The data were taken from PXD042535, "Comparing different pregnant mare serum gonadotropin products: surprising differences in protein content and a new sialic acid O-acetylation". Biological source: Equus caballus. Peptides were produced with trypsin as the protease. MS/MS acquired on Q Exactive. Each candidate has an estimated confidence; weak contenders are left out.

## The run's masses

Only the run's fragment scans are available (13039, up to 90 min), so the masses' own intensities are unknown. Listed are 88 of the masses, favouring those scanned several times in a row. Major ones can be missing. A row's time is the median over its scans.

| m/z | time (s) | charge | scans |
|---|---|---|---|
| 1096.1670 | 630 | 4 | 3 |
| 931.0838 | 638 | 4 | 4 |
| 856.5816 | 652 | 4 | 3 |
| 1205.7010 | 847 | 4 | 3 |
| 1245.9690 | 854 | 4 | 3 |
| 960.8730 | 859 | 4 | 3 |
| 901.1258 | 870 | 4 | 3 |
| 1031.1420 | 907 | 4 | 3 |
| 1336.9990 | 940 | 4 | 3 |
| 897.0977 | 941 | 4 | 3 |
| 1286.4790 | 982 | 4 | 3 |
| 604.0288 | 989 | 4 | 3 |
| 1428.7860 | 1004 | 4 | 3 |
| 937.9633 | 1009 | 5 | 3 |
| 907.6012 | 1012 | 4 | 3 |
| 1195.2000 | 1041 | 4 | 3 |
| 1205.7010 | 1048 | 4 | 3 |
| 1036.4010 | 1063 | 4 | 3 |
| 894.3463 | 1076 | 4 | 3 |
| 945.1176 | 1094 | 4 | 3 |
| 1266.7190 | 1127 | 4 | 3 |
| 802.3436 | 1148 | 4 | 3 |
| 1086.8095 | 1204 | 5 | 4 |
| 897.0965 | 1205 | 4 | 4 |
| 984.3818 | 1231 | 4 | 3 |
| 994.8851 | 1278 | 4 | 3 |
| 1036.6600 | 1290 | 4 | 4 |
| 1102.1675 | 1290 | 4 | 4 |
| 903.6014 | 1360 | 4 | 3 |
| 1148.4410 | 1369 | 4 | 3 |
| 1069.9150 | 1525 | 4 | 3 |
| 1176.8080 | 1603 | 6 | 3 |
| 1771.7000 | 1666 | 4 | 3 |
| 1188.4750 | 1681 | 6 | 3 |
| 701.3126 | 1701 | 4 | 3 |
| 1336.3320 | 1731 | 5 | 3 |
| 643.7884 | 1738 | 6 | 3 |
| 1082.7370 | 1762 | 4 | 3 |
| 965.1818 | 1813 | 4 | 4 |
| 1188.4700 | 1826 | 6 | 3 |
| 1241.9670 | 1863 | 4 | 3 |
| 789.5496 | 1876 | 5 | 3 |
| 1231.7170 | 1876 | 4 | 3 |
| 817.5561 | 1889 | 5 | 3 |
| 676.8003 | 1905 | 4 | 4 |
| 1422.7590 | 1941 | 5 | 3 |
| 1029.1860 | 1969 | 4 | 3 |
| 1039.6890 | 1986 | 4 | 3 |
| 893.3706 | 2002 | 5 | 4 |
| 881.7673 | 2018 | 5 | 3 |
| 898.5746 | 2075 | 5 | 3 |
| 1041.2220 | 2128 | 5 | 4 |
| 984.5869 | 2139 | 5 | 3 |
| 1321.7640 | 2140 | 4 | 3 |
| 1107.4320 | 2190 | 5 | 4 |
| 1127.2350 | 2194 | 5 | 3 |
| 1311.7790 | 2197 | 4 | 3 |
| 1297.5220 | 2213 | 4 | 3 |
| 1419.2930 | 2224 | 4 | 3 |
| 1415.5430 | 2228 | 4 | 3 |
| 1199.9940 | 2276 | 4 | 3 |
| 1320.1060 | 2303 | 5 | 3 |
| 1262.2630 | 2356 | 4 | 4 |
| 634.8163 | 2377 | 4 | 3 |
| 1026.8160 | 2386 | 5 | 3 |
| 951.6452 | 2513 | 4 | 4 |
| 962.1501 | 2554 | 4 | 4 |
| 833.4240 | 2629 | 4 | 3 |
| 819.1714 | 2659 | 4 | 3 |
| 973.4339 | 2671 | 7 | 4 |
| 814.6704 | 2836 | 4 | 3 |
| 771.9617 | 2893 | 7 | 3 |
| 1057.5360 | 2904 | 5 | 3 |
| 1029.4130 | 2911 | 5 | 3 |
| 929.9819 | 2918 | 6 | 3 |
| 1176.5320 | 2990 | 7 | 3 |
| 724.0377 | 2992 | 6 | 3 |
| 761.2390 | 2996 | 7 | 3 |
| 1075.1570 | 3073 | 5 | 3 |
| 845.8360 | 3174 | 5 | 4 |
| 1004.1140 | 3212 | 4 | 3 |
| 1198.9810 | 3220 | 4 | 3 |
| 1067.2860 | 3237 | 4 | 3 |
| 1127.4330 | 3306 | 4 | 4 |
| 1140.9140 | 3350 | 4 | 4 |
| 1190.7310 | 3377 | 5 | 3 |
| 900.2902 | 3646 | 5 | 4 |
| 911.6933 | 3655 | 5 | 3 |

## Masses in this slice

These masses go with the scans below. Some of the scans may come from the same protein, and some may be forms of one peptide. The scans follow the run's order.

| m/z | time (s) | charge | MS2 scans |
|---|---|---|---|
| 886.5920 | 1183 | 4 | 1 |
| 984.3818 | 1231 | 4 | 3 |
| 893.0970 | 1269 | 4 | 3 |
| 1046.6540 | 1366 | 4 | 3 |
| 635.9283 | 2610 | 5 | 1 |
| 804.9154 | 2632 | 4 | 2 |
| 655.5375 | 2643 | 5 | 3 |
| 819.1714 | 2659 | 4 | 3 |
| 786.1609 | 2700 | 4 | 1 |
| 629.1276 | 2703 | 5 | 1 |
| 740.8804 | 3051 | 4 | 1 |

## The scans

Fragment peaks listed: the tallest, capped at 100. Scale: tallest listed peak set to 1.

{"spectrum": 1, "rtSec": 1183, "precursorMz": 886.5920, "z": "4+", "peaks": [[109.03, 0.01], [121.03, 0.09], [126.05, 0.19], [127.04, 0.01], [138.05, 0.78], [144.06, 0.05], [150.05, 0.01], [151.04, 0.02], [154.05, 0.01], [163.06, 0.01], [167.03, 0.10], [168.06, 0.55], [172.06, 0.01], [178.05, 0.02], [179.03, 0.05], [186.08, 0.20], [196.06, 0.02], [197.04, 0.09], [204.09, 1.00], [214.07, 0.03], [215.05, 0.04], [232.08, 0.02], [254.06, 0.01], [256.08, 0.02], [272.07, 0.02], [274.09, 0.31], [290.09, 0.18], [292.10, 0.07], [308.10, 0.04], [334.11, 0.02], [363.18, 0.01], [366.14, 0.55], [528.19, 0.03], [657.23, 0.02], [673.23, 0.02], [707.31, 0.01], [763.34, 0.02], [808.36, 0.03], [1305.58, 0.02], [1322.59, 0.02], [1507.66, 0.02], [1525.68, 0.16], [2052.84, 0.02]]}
Peak labels: {"y3 +MGR": 363.18, "y6 +TNE": 707.31, "y7 +T": 808.36, "ox HexNAc fragment": 138.05, "ox HexNAc fragment": 144.06, "ox HexNAc-2H2O": 168.06, "ox HexNAc-H2O": 186.08, "ox HexNAc": 204.09, "ox NeuAc-H2O": 274.09, "ox NeuGc-H2O": 290.09, "ox NeuAc": 292.10, "ox NeuGc": 308.10, "ox HexHexNAc": 366.14, "ox Hex2HexNAc": 528.19, "ox HexHexNAcNeuAc": 657.23, "Y1++": 763.34, "Y0": 1322.59, "Y1": 1525.68, "Y4": 2052.84}
Putative peptide: EN(+2220.77)GTITTNEMGR [0.90]
Source protein: Lipocalin/cytosolic fatty-acid binding domain-containing protein (LOC100050100, A0A9L0RPN5)

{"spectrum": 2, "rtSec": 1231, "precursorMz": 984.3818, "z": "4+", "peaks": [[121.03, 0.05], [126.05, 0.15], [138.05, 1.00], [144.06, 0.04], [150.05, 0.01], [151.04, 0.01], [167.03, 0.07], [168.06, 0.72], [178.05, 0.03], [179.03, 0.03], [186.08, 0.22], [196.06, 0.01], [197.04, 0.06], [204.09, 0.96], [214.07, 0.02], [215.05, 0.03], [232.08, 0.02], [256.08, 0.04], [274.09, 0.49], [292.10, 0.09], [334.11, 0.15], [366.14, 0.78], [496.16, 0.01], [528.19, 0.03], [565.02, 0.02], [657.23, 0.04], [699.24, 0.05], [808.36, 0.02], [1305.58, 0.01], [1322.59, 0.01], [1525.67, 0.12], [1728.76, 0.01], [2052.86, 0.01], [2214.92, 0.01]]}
Peak labels: nothing assigned
Putative peptide: none found

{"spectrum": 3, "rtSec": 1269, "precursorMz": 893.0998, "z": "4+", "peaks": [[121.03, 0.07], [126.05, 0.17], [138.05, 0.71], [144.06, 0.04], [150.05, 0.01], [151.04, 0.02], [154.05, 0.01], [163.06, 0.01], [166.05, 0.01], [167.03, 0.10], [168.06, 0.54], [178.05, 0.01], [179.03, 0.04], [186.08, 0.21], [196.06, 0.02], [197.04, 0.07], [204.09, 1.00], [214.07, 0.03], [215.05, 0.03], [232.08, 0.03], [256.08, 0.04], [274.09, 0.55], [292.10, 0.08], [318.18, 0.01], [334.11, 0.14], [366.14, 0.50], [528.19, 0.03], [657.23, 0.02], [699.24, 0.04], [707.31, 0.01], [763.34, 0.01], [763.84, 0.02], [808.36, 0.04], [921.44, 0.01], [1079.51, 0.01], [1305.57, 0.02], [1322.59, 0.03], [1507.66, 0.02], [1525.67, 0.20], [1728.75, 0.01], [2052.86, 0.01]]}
Peak labels: {"y6": 707.31, "y7 +T": 808.36, "y8 +I": 921.44, "y10 +GT": 1079.51, "ox HexNAc fragment": 138.05, "ox HexNAc fragment": 144.06, "ox HexNAc-2H2O": 168.06, "ox HexNAc-H2O": 186.08, "ox HexNAc": 204.09, "ox NeuAc-H2O": 274.09, "ox NeuAc": 292.10, "ox HexHexNAc": 366.14, "ox Hex2HexNAc": 528.19, "ox HexHexNAcNeuAc": 657.23, "Y1++": 763.34, "Y0": 1322.59, "Y1": 1525.67, "Y2": 1728.75, "Y4": 2052.86, "Y1++ M+1": 763.84}
Putative peptide: ENGTITTNEMGR plus an N-glycan near 2246 Da; its composition is open, taking the precursor as the M+1 isotope peak [0.90]
Source protein: Lipocalin/cytosolic fatty-acid binding domain-containing protein (LOC100050100, A0A9L0RPN5)

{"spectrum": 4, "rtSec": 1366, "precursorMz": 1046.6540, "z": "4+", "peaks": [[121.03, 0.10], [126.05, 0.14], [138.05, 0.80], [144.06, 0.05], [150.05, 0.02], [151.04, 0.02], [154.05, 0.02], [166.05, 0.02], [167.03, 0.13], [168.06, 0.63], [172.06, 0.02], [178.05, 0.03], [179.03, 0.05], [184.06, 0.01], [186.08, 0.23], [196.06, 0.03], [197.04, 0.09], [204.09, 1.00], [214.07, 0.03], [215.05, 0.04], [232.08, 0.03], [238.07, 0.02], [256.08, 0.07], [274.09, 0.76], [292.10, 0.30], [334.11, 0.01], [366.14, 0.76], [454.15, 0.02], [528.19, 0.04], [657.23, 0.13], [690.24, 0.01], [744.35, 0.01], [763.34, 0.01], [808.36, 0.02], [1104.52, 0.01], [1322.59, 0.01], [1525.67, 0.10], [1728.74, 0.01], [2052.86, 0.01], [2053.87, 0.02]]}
Peak labels: nothing assigned
Putative peptide: none found

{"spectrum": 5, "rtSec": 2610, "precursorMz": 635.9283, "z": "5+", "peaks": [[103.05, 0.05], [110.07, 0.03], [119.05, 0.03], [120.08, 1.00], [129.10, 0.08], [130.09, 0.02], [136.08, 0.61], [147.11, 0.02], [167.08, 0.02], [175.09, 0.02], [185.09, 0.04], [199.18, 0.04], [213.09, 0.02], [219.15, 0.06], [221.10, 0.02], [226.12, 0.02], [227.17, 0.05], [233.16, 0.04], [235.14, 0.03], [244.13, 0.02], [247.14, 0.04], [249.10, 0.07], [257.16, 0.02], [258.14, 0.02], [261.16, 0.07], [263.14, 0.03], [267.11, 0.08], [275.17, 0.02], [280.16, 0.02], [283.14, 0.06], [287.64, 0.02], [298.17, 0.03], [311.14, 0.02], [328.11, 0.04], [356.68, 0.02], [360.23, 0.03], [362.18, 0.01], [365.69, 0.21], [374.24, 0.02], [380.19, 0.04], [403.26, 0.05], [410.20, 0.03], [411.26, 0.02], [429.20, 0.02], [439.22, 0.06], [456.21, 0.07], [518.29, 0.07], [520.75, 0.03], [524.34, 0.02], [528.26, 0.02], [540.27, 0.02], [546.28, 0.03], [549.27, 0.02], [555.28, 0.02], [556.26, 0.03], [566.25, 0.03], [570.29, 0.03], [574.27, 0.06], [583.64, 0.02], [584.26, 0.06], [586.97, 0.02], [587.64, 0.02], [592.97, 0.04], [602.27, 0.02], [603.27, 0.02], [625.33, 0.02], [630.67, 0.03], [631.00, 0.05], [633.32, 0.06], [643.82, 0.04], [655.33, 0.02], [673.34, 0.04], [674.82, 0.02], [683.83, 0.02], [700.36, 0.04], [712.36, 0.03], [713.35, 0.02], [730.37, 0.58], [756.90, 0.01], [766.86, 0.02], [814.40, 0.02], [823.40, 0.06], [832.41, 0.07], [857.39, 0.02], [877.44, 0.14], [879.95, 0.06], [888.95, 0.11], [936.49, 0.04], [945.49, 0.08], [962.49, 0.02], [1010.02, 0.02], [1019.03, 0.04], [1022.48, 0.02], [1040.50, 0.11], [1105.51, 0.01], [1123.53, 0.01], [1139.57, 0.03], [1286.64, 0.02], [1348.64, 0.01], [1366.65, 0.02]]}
Peak labels: {"y1 +K": 147.11, "y2 +Q": 275.17, "y3 +K": 403.26, "y4 +D": 518.29, "y5 +D": 633.32, "y6 +P": 730.37, "y6++": 365.69, "y6+++": 244.13, "y7 +F": 877.44, "y7++": 439.22, "y8 +Y": 1040.50, "y8++": 520.75, "y9 +V": 1139.57, "y9++": 570.29, "y10 +F": 1286.64, "y10++": 643.82, "y11++ +L": 700.36, "y12++ +I": 756.90, "b2 +EH": 267.11, "b3 +I": 380.19, "b5 +GH": 574.27, "b5++": 287.64, "b6 +V": 673.34, "b8 +W(+15.99)F": 1022.48, "b9 +T": 1123.53, "b11 +KD": 1366.65, "b11++": 683.83, "b14++ +PSI": 832.41, "b14+++": 555.28, "b15++ +I": 888.95, "b15+++": 592.97, "b16++ +L": 945.49, "b16+++": 630.67, "b17++ +F": 1019.03, "y1-H2O": 129.10, "y1-NH3": 130.09, "y2-H2O": 257.16, "y2-NH3": 258.14, "y6-H2O": 712.36, "y6-H2O++": 356.68, "b2-H2O": 249.10, "b3-H2O": 362.18, "b5-H2O": 556.26, "b6-H2O": 655.33, "b7-H2O": 857.39, "b7-H2O++": 429.20, "b9-H2O": 1105.51, "b11-H2O": 1348.64, "b11-H2O++": 674.82, "b13-H2O++": 766.86, "b14-H2O++": 823.40, "b15-H2O++": 879.95, "b16-H2O++": 936.49, "b17-H2O++": 1010.02, "a5": 546.28, "int(PS-H2O)": 167.08, "int(PS)": 185.09, "int(II-CO)": 199.18, "int(DP)": 213.09, "int(FV-CO)": 219.15, "int(II)": 227.17, "int(LF-CO)": 233.16, "int(VY-CO)": 235.14, "int(FV)": 247.14, "int(LF)": 261.16, "int(VY)": 263.14, "int(PSI-H2O)": 280.16, "int(YF-CO)": 283.14, "int(PSI)": 298.17, "int(YF)": 311.14, "int(PDD)": 328.11, "int(LFV)": 360.23, "int(ILF)": 374.24, "int(FVY)": 410.20, "int(PSII)": 411.26, "int(PDDK)": 456.21, "int(PSIIL)": 524.34, "int(PDDKQ)": 584.26, "H immonium": 110.07, "F immonium": 120.08, "Y immonium": 136.08, "b16+++ M+1": 631.00}
Putative peptide: EHIGHVW(+15.99)FTKDPSIILFVYFPDDKQK [0.75]
Source protein: Lipocalin/cytosolic fatty-acid binding domain-containing protein (LOC100050100, A0A9L0RPN5), if the peptide is right

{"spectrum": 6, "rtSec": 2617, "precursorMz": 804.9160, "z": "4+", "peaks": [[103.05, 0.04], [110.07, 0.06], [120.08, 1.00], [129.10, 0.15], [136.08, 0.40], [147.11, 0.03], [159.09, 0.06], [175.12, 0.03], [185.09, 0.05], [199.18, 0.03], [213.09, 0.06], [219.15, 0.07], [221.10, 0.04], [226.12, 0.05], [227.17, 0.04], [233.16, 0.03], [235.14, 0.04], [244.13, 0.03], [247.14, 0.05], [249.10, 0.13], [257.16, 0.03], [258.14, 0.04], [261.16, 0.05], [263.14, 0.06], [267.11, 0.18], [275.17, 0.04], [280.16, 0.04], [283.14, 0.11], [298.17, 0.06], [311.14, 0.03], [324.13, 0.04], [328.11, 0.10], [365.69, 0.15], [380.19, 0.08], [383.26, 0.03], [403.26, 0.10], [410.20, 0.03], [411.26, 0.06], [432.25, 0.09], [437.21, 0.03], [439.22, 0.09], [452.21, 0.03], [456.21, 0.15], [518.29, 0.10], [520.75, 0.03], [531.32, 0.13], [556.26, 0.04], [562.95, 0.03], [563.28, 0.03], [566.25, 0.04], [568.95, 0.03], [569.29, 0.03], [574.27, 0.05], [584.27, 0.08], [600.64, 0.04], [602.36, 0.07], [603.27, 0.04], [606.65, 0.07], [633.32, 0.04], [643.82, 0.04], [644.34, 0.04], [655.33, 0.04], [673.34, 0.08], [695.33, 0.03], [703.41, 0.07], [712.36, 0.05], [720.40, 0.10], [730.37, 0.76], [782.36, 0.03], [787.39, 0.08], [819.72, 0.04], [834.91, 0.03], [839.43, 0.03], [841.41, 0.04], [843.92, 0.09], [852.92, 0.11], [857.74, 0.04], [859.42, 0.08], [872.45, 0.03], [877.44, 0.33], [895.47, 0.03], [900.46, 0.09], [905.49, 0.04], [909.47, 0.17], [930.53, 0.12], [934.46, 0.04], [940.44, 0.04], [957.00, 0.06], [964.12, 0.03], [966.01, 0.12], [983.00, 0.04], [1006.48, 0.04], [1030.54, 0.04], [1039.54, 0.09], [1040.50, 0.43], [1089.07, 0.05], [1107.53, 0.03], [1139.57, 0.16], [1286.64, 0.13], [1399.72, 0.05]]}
Peak labels: {"y1 +K": 147.11, "y2 +Q": 275.17, "y3 +K": 403.26, "y4 +D": 518.29, "y5 +D": 633.32, "y6 +P": 730.37, "y6++": 365.69, "y6+++": 244.13, "y7 +F": 877.44, "y7++": 439.22, "y8 +Y": 1040.50, "y8++": 520.75, "y9 +V": 1139.57, "y10 +F": 1286.64, "y10++": 643.82, "y11 +L": 1399.72, "y15++": 905.49, "b2 +EH": 267.11, "b3 +I": 380.19, "b4 +G": 437.21, "b5 +H": 574.27, "b6 +V": 673.34, "b7 +W": 859.42, "b8 +F": 1006.48, "b9 +T": 1107.53, "b14++": 852.92, "b14+++": 568.95, "b15++ +I": 909.47, "b15+++": 606.65, "b16++ +L": 966.01, "b16+++": 644.34, "b17++ +F": 1039.54, "b18++ +V": 1089.07, "b22+++": 900.46, "y1-H2O": 129.10, "y2-H2O": 257.16, "y2-NH3": 258.14, "y6-H2O": 712.36, "b2-H2O": 249.10, "b5-H2O": 556.26, "b6-H2O": 655.33, "b7-H2O": 841.41, "b11-H2O++": 695.33, "b14-H2O++": 843.92, "b16-H2O++": 957.00, "b17-H2O++": 1030.54, "int(PS)": 185.09, "int(II-CO)": 199.18, "int(DP)": 213.09, "int(FV-CO)": 219.15, "int(II)": 227.17, "int(LF-CO)": 233.16, "int(VY-CO)": 235.14, "int(FV)": 247.14, "int(LF)": 261.16, "int(VY)": 263.14, "int(PSI-H2O)": 280.16, "int(YF-CO)": 283.14, "int(PSI)": 298.17, "int(YF)": 311.14, "int(PDD)": 328.11, "int(FVY)": 410.20, "int(PSII)": 411.26, "int(PDDK)": 456.21, "int(PDDKQ)": 584.27, "H immonium": 110.07, "F immonium": 120.08, "Y immonium": 136.08, "W immonium": 159.09, "b14+++ M+1": 569.29}
Putative peptide: EHIGHVWFTK(+57.02)DPSIILFVYFPDDKQK [0.50]; or EHIGHVWFTKD(+57.02)PSIILFVYFPDDKQK [0.25]
Source protein: Lipocalin/cytosolic fatty-acid binding domain-containing protein (LOC100050100, A0A9L0RPN5), if the peptide is right

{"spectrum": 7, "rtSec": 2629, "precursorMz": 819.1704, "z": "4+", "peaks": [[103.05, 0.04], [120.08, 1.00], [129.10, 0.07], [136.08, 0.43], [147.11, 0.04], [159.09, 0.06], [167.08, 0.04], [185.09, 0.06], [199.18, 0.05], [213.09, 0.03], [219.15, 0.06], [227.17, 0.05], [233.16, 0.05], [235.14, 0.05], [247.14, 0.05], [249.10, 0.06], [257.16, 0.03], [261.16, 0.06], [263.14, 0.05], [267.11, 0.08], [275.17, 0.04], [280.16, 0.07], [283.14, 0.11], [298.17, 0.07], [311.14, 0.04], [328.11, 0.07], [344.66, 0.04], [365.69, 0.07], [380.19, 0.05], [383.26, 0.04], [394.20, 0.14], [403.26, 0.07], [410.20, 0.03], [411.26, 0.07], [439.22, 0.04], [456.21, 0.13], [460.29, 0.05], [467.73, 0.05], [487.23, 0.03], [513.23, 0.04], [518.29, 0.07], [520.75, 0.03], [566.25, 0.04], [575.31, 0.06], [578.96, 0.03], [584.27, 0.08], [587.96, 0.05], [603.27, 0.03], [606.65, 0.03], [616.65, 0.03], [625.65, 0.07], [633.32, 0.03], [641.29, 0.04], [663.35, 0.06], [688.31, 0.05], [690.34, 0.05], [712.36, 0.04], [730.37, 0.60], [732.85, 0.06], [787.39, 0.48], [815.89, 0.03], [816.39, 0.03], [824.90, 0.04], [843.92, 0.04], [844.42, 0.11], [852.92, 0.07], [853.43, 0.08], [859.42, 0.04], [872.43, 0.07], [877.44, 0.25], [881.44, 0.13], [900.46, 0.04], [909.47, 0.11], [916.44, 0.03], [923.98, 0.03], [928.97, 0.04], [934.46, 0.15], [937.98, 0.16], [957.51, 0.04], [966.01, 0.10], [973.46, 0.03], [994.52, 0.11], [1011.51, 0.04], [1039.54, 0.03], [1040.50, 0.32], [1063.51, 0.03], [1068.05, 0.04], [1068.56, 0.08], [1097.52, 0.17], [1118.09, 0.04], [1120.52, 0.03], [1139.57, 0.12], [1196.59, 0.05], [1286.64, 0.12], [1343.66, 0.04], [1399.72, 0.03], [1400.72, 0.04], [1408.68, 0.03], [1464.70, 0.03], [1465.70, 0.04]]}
Peak labels: nothing assigned
Putative peptide: not identified

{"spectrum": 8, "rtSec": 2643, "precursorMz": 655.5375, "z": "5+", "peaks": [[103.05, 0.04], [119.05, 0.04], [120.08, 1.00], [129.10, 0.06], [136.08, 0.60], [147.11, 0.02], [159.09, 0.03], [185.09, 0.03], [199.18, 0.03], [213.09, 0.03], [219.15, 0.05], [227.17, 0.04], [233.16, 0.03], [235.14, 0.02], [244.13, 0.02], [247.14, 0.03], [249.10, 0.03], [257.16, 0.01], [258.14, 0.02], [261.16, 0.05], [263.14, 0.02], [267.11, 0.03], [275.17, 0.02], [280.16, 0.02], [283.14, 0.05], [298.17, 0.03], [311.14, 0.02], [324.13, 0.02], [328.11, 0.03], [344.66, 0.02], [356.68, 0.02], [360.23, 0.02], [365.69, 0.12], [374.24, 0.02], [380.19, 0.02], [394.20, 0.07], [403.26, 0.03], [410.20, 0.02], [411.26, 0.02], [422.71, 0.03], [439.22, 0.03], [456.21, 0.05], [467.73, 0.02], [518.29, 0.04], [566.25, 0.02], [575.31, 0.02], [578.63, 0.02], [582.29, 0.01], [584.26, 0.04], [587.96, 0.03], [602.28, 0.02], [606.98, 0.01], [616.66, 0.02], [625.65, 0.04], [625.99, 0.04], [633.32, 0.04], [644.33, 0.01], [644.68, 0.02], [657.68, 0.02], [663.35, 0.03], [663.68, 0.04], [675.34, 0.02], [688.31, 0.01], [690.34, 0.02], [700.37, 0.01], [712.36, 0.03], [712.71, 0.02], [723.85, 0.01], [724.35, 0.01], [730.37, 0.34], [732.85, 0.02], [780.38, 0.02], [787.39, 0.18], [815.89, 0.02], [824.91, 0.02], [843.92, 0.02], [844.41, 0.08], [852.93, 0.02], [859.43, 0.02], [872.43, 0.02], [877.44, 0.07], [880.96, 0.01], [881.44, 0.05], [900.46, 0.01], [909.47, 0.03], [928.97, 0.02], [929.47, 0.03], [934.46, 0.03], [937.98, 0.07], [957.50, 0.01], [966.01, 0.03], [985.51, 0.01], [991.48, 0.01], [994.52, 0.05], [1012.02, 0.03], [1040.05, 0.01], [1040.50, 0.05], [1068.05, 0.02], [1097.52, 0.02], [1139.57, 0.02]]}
Peak labels: nothing assigned
Putative peptide: unknown

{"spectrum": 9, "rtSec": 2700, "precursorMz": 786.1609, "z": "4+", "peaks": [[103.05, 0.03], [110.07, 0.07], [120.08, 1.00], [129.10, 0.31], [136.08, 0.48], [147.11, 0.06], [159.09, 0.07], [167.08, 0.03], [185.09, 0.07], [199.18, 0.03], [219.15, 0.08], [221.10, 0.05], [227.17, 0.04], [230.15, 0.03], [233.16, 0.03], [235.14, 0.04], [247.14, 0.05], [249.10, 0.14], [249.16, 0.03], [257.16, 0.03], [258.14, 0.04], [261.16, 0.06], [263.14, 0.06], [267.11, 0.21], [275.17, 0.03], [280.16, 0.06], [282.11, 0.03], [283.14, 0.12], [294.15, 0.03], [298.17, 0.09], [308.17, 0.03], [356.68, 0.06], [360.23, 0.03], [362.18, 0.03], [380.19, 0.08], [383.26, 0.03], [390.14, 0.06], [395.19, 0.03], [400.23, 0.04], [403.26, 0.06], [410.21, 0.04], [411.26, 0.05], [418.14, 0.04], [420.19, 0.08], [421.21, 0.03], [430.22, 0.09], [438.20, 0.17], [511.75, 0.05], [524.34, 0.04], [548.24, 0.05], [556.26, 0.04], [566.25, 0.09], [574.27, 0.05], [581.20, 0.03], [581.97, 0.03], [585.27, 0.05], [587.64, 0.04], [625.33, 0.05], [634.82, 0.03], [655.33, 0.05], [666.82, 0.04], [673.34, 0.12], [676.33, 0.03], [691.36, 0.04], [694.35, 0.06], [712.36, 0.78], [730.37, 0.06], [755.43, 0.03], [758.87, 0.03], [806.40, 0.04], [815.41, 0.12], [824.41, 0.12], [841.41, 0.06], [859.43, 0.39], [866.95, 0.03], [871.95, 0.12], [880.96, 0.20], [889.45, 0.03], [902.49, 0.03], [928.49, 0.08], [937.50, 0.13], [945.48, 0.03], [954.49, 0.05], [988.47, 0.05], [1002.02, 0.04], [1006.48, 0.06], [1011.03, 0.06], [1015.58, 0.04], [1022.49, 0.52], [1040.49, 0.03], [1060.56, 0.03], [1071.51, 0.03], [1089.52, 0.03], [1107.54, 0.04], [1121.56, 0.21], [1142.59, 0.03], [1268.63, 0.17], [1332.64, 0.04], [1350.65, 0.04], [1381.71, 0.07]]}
Peak labels: {"y1 +K": 147.11, "y2 +Q": 275.17, "y3 +K": 403.26, "y6 +PD(-18.01)D": 712.36, "y6++": 356.68, "y8 +YF": 1022.49, "y8++": 511.75, "y9 +V": 1121.56, "y10 +F": 1268.63, "y10++": 634.82, "y11 +L": 1381.71, "y11++": 691.36, "b2 +EH": 267.11, "b3 +I": 380.19, "b5 +GH": 574.27, "b6 +V": 673.34, "b7 +W": 859.43, "b7++": 430.22, "b8 +F": 1006.48, "b9 +T": 1107.54, "b11 +KD": 1350.65, "b14++ +PSI": 824.41, "b15++ +I": 880.96, "b15+++": 587.64, "b16++ +L": 937.50, "b16+++": 625.33, "b17++ +F": 1011.03, "b18++ +V": 1060.56, "y1-H2O": 129.10, "y2-H2O": 257.16, "y2-NH3": 258.14, "y6-H2O": 694.35, "y16-NH3++": 945.48, "b2-H2O": 249.10, "b3-H2O": 362.18, "b5-H2O": 556.26, "b6-H2O": 655.33, "b7-H2O": 841.41, "b7-H2O++": 421.21, "b8-H2O": 988.47, "b9-H2O": 1089.52, "b11-H2O": 1332.64, "b11-H2O++": 666.82, "b13-H2O++": 758.87, "b14-H2O++": 815.41, "b15-H2O++": 871.95, "b16-H2O++": 928.49, "b17-H2O++": 1002.02, "int(PS-H2O)": 167.08, "int(PS)": 185.09, "int(II-CO)": 199.18, "int(FV-CO)": 219.15, "int(II)": 227.17, "int(TK)": 230.15, "int(LF-CO)": 233.16, "int(VY-CO)": 235.14, "int(FV)": 247.14, "int(LF)": 261.16, "int(VY)": 263.14, "int(PSI-H2O)": 280.16, "int(GHV)": 294.15, "int(PSI)": 298.17, "int(HIG)": 308.17, "int(LFV)": 360.23, "int(FVY)": 410.21, "int(PSII)": 411.26, "int(PD(-18.01)DK)": 438.20, "int(PSIIL)": 524.34, "int(PD(-18.01)DKQ)": 566.25, "H immonium": 110.07, "F immonium": 120.08, "Y immonium": 136.08, "W immonium": 159.09}
Putative peptide: EHIGHVWFTKDPSIILFVYFPD(-18.01)DKQK [0.45]; or EHIGHVWFTKDPSIILFVYFPDD(-18.01)KQK [0.45]
Source protein: Lipocalin/cytosolic fatty-acid binding domain-containing protein (LOC100050100, A0A9L0RPN5)

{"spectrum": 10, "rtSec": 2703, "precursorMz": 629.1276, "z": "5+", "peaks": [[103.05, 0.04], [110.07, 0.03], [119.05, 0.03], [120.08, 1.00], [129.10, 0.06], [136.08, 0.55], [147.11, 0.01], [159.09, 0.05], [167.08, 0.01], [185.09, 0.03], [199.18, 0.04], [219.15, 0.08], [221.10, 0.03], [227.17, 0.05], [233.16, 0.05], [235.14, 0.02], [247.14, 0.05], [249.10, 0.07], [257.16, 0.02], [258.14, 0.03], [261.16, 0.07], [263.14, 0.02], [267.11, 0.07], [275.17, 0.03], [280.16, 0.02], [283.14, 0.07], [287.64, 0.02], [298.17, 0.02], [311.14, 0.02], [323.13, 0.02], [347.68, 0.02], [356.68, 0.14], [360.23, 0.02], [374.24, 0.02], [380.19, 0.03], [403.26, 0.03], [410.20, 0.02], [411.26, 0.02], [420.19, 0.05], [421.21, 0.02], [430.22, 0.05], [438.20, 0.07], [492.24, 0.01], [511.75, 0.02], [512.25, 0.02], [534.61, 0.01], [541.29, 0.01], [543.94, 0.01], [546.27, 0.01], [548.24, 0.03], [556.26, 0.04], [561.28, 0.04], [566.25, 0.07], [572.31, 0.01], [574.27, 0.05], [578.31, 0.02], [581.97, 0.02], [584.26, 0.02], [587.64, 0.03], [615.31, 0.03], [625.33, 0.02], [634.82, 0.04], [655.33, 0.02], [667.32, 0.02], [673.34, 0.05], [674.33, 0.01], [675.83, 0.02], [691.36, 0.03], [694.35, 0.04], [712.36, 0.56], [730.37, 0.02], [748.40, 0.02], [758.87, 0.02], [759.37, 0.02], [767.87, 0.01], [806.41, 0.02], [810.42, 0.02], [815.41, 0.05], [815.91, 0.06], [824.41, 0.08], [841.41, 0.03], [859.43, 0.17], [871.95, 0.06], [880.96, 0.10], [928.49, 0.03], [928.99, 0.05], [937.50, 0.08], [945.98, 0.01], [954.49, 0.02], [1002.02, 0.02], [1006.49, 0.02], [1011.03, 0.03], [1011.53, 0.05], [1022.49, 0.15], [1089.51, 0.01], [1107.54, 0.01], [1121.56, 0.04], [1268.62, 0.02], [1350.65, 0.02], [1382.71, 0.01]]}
Peak labels: {"y1 +K": 147.11, "y2 +Q": 275.17, "y3 +K": 403.26, "y5 +D(-18.01)D": 615.31, "y6 +P": 712.36, "y6++": 356.68, "y8 +YF": 1022.49, "y8++": 511.75, "y9 +V": 1121.56, "y9++": 561.28, "y10 +F": 1268.62, "y10++": 634.82, "y11++ +L": 691.36, "b2 +EH": 267.11, "b3 +I": 380.19, "b5 +GH": 574.27, "b5++": 287.64, "b6 +V": 673.34, "b7++ +W": 430.22, "b8 +F": 1006.49, "b9 +T": 1107.54, "b11 +KD": 1350.65, "b11++": 675.83, "b13++ +PS": 767.87, "b13+++": 512.25, "b14++ +I": 824.41, "b15++ +I": 880.96, "b15+++": 587.64, "b16++ +L": 937.50, "b16+++": 625.33, "b17++ +F": 1011.03, "y1-H2O": 129.10, "y2-H2O": 257.16, "y2-NH3": 258.14, "y6-H2O": 694.35, "y6-H2O++": 347.68, "b2-H2O": 249.10, "b5-H2O": 556.26, "b6-H2O": 655.33, "b7-H2O": 841.41, "b13-H2O++": 758.87, "b14-H2O++": 815.41, "b15-H2O++": 871.95, "b16-H2O++": 928.49, "b17-H2O++": 1002.02, "a5": 546.27, "int(PS-H2O)": 167.08, "int(PS)": 185.09, "int(II-CO)": 199.18, "int(FV-CO)": 219.15, "int(II)": 227.17, "int(LF-CO)": 233.16, "int(VY-CO)": 235.14, "int(FV)": 247.14, "int(LF)": 261.16, "int(VY)": 263.14, "int(PSI-H2O)": 280.16, "int(YF-CO)": 283.14, "int(PSI)": 298.17, "int(YF)": 311.14, "int(LFV)": 360.23, "int(ILF)": 374.24, "int(FVY)": 410.20, "int(PSII)": 411.26, "int(PD(-18.01)DK)": 438.20, "int(FTKD)": 492.24, "int(PD(-18.01)DKQ)": 566.25, "H immonium": 110.07, "F immonium": 120.08, "Y immonium": 136.08, "W immonium": 159.09, "b13-H2O++ M+1": 759.37, "b14-H2O++ M+1": 815.91, "b16-H2O++ M+1": 928.99, "b17++ M+1": 1011.53}
Putative peptide: EHIGHVWFTKDPSIILFVYFPD(-18.01)DKQK [0.45]; or EHIGHVWFTKDPSIILFVYFPDD(-18.01)KQK [0.45]
Source protein: Lipocalin/cytosolic fatty-acid binding domain-containing protein (LOC100050100, A0A9L0RPN5)

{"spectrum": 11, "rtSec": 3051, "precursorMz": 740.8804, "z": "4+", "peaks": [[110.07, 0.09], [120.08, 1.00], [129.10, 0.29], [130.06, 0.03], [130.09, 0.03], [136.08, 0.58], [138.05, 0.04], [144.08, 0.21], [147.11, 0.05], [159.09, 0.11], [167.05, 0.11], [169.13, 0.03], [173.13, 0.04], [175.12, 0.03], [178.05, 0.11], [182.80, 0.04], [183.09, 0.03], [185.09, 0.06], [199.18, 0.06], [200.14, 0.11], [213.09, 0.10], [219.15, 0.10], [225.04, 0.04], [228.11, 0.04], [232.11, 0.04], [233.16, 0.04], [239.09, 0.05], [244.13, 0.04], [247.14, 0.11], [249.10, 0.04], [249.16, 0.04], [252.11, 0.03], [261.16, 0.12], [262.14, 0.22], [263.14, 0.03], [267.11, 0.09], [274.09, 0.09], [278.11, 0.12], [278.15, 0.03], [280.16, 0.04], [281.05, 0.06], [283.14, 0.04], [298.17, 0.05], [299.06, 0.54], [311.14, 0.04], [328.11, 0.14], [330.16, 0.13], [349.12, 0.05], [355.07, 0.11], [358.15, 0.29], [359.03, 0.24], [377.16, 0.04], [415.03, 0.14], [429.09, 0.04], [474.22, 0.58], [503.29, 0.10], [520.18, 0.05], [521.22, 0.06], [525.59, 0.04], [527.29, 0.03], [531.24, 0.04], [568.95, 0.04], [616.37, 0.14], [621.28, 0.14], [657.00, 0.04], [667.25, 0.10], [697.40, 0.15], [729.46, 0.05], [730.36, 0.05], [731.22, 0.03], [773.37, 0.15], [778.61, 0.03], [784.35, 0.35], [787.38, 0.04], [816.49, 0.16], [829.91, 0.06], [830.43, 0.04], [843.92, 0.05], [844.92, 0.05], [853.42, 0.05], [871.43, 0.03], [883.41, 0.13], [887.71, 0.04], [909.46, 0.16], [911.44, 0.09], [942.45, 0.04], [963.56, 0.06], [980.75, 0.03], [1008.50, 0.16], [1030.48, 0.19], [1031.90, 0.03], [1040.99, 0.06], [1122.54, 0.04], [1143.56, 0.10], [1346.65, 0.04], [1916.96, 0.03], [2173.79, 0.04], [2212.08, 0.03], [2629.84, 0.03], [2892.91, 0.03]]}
Peak labels: {"y1 +K": 147.11, "y2 +D": 262.14, "y3 +D": 377.16, "y4 +P": 474.22, "y5 +F": 621.28, "y6 +Y": 784.35, "y7 +V": 883.41, "y8 +F": 1030.48, "y9 +L": 1143.56, "b2 +EH": 267.11, "b6": 730.36, "b14+++": 568.95, "b15++ +I": 909.46, "y1-H2O": 129.10, "y1-NH3": 130.09, "y2-H2O": 244.13, "b2-H2O": 249.10, "b13-H2O++": 787.38, "b14-H2O++": 843.92, "int(PSI-H2O)": 280.16, "int(PSI)": 298.17, "int(PDD)": 328.11, "H immonium": 110.07, "F immonium": 120.08, "Y immonium": 136.08, "W immonium": 159.09}
Putative peptide: EHIGH(+57.02)VWFTKDPSIILFVYFPDDK [0.70]
Source protein: Lipocalin/cytosolic fatty-acid binding domain-containing protein (LOC100050100, A0A9L0RPN5), if the peptide is right

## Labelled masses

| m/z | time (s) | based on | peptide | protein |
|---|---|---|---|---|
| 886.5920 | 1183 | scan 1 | EN(+2220.77)GTITTNEMGR | Lipocalin/cytosolic fatty-acid binding domain-containing protein (A0A9L0RPN5) |
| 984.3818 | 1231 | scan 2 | no label | - |
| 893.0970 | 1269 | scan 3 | ENGTITTNEMGR with an N-glycan of about 2246 Da, composition not settled, taking the precursor as the M+1 isotope peak | Lipocalin/cytosolic fatty-acid binding domain-containing protein (A0A9L0RPN5) |
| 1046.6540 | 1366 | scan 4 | no label | - |
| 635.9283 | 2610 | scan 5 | EHIGHVW(+15.99)FTKDPSIILFVYFPDDKQK (uncertain) | Lipocalin/cytosolic fatty-acid binding domain-containing protein (A0A9L0RPN5), if the peptide is right |
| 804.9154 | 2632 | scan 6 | EHIGHVWFTK(+57.02)DPSIILFVYFPDDKQK (uncertain) | Lipocalin/cytosolic fatty-acid binding domain-containing protein (A0A9L0RPN5), if the peptide is right |
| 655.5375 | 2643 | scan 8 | no label | - |
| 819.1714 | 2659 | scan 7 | no label | - |
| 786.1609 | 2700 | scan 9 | EHIGHVWFTKDPSIILFVYFPD(-18.01)DKQK (site uncertain) | Lipocalin/cytosolic fatty-acid binding domain-containing protein (A0A9L0RPN5) |
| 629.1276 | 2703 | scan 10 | EHIGHVWFTKDPSIILFVYFPD(-18.01)DKQK (site uncertain) | Lipocalin/cytosolic fatty-acid binding domain-containing protein (A0A9L0RPN5) |
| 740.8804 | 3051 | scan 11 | EHIGH(+57.02)VWFTKDPSIILFVYFPDDK (uncertain) | Lipocalin/cytosolic fatty-acid binding domain-containing protein (A0A9L0RPN5), if the peptide is right |

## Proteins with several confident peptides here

- Scans 1, 3, 9 and 10: 2 peptides of Lipocalin/cytosolic fatty-acid binding domain-containing protein (LOC100050100, A0A9L0RPN5). These scans cover residues 102-139 of its 201 residues. Scans 5, 6 and 11 may belong here too.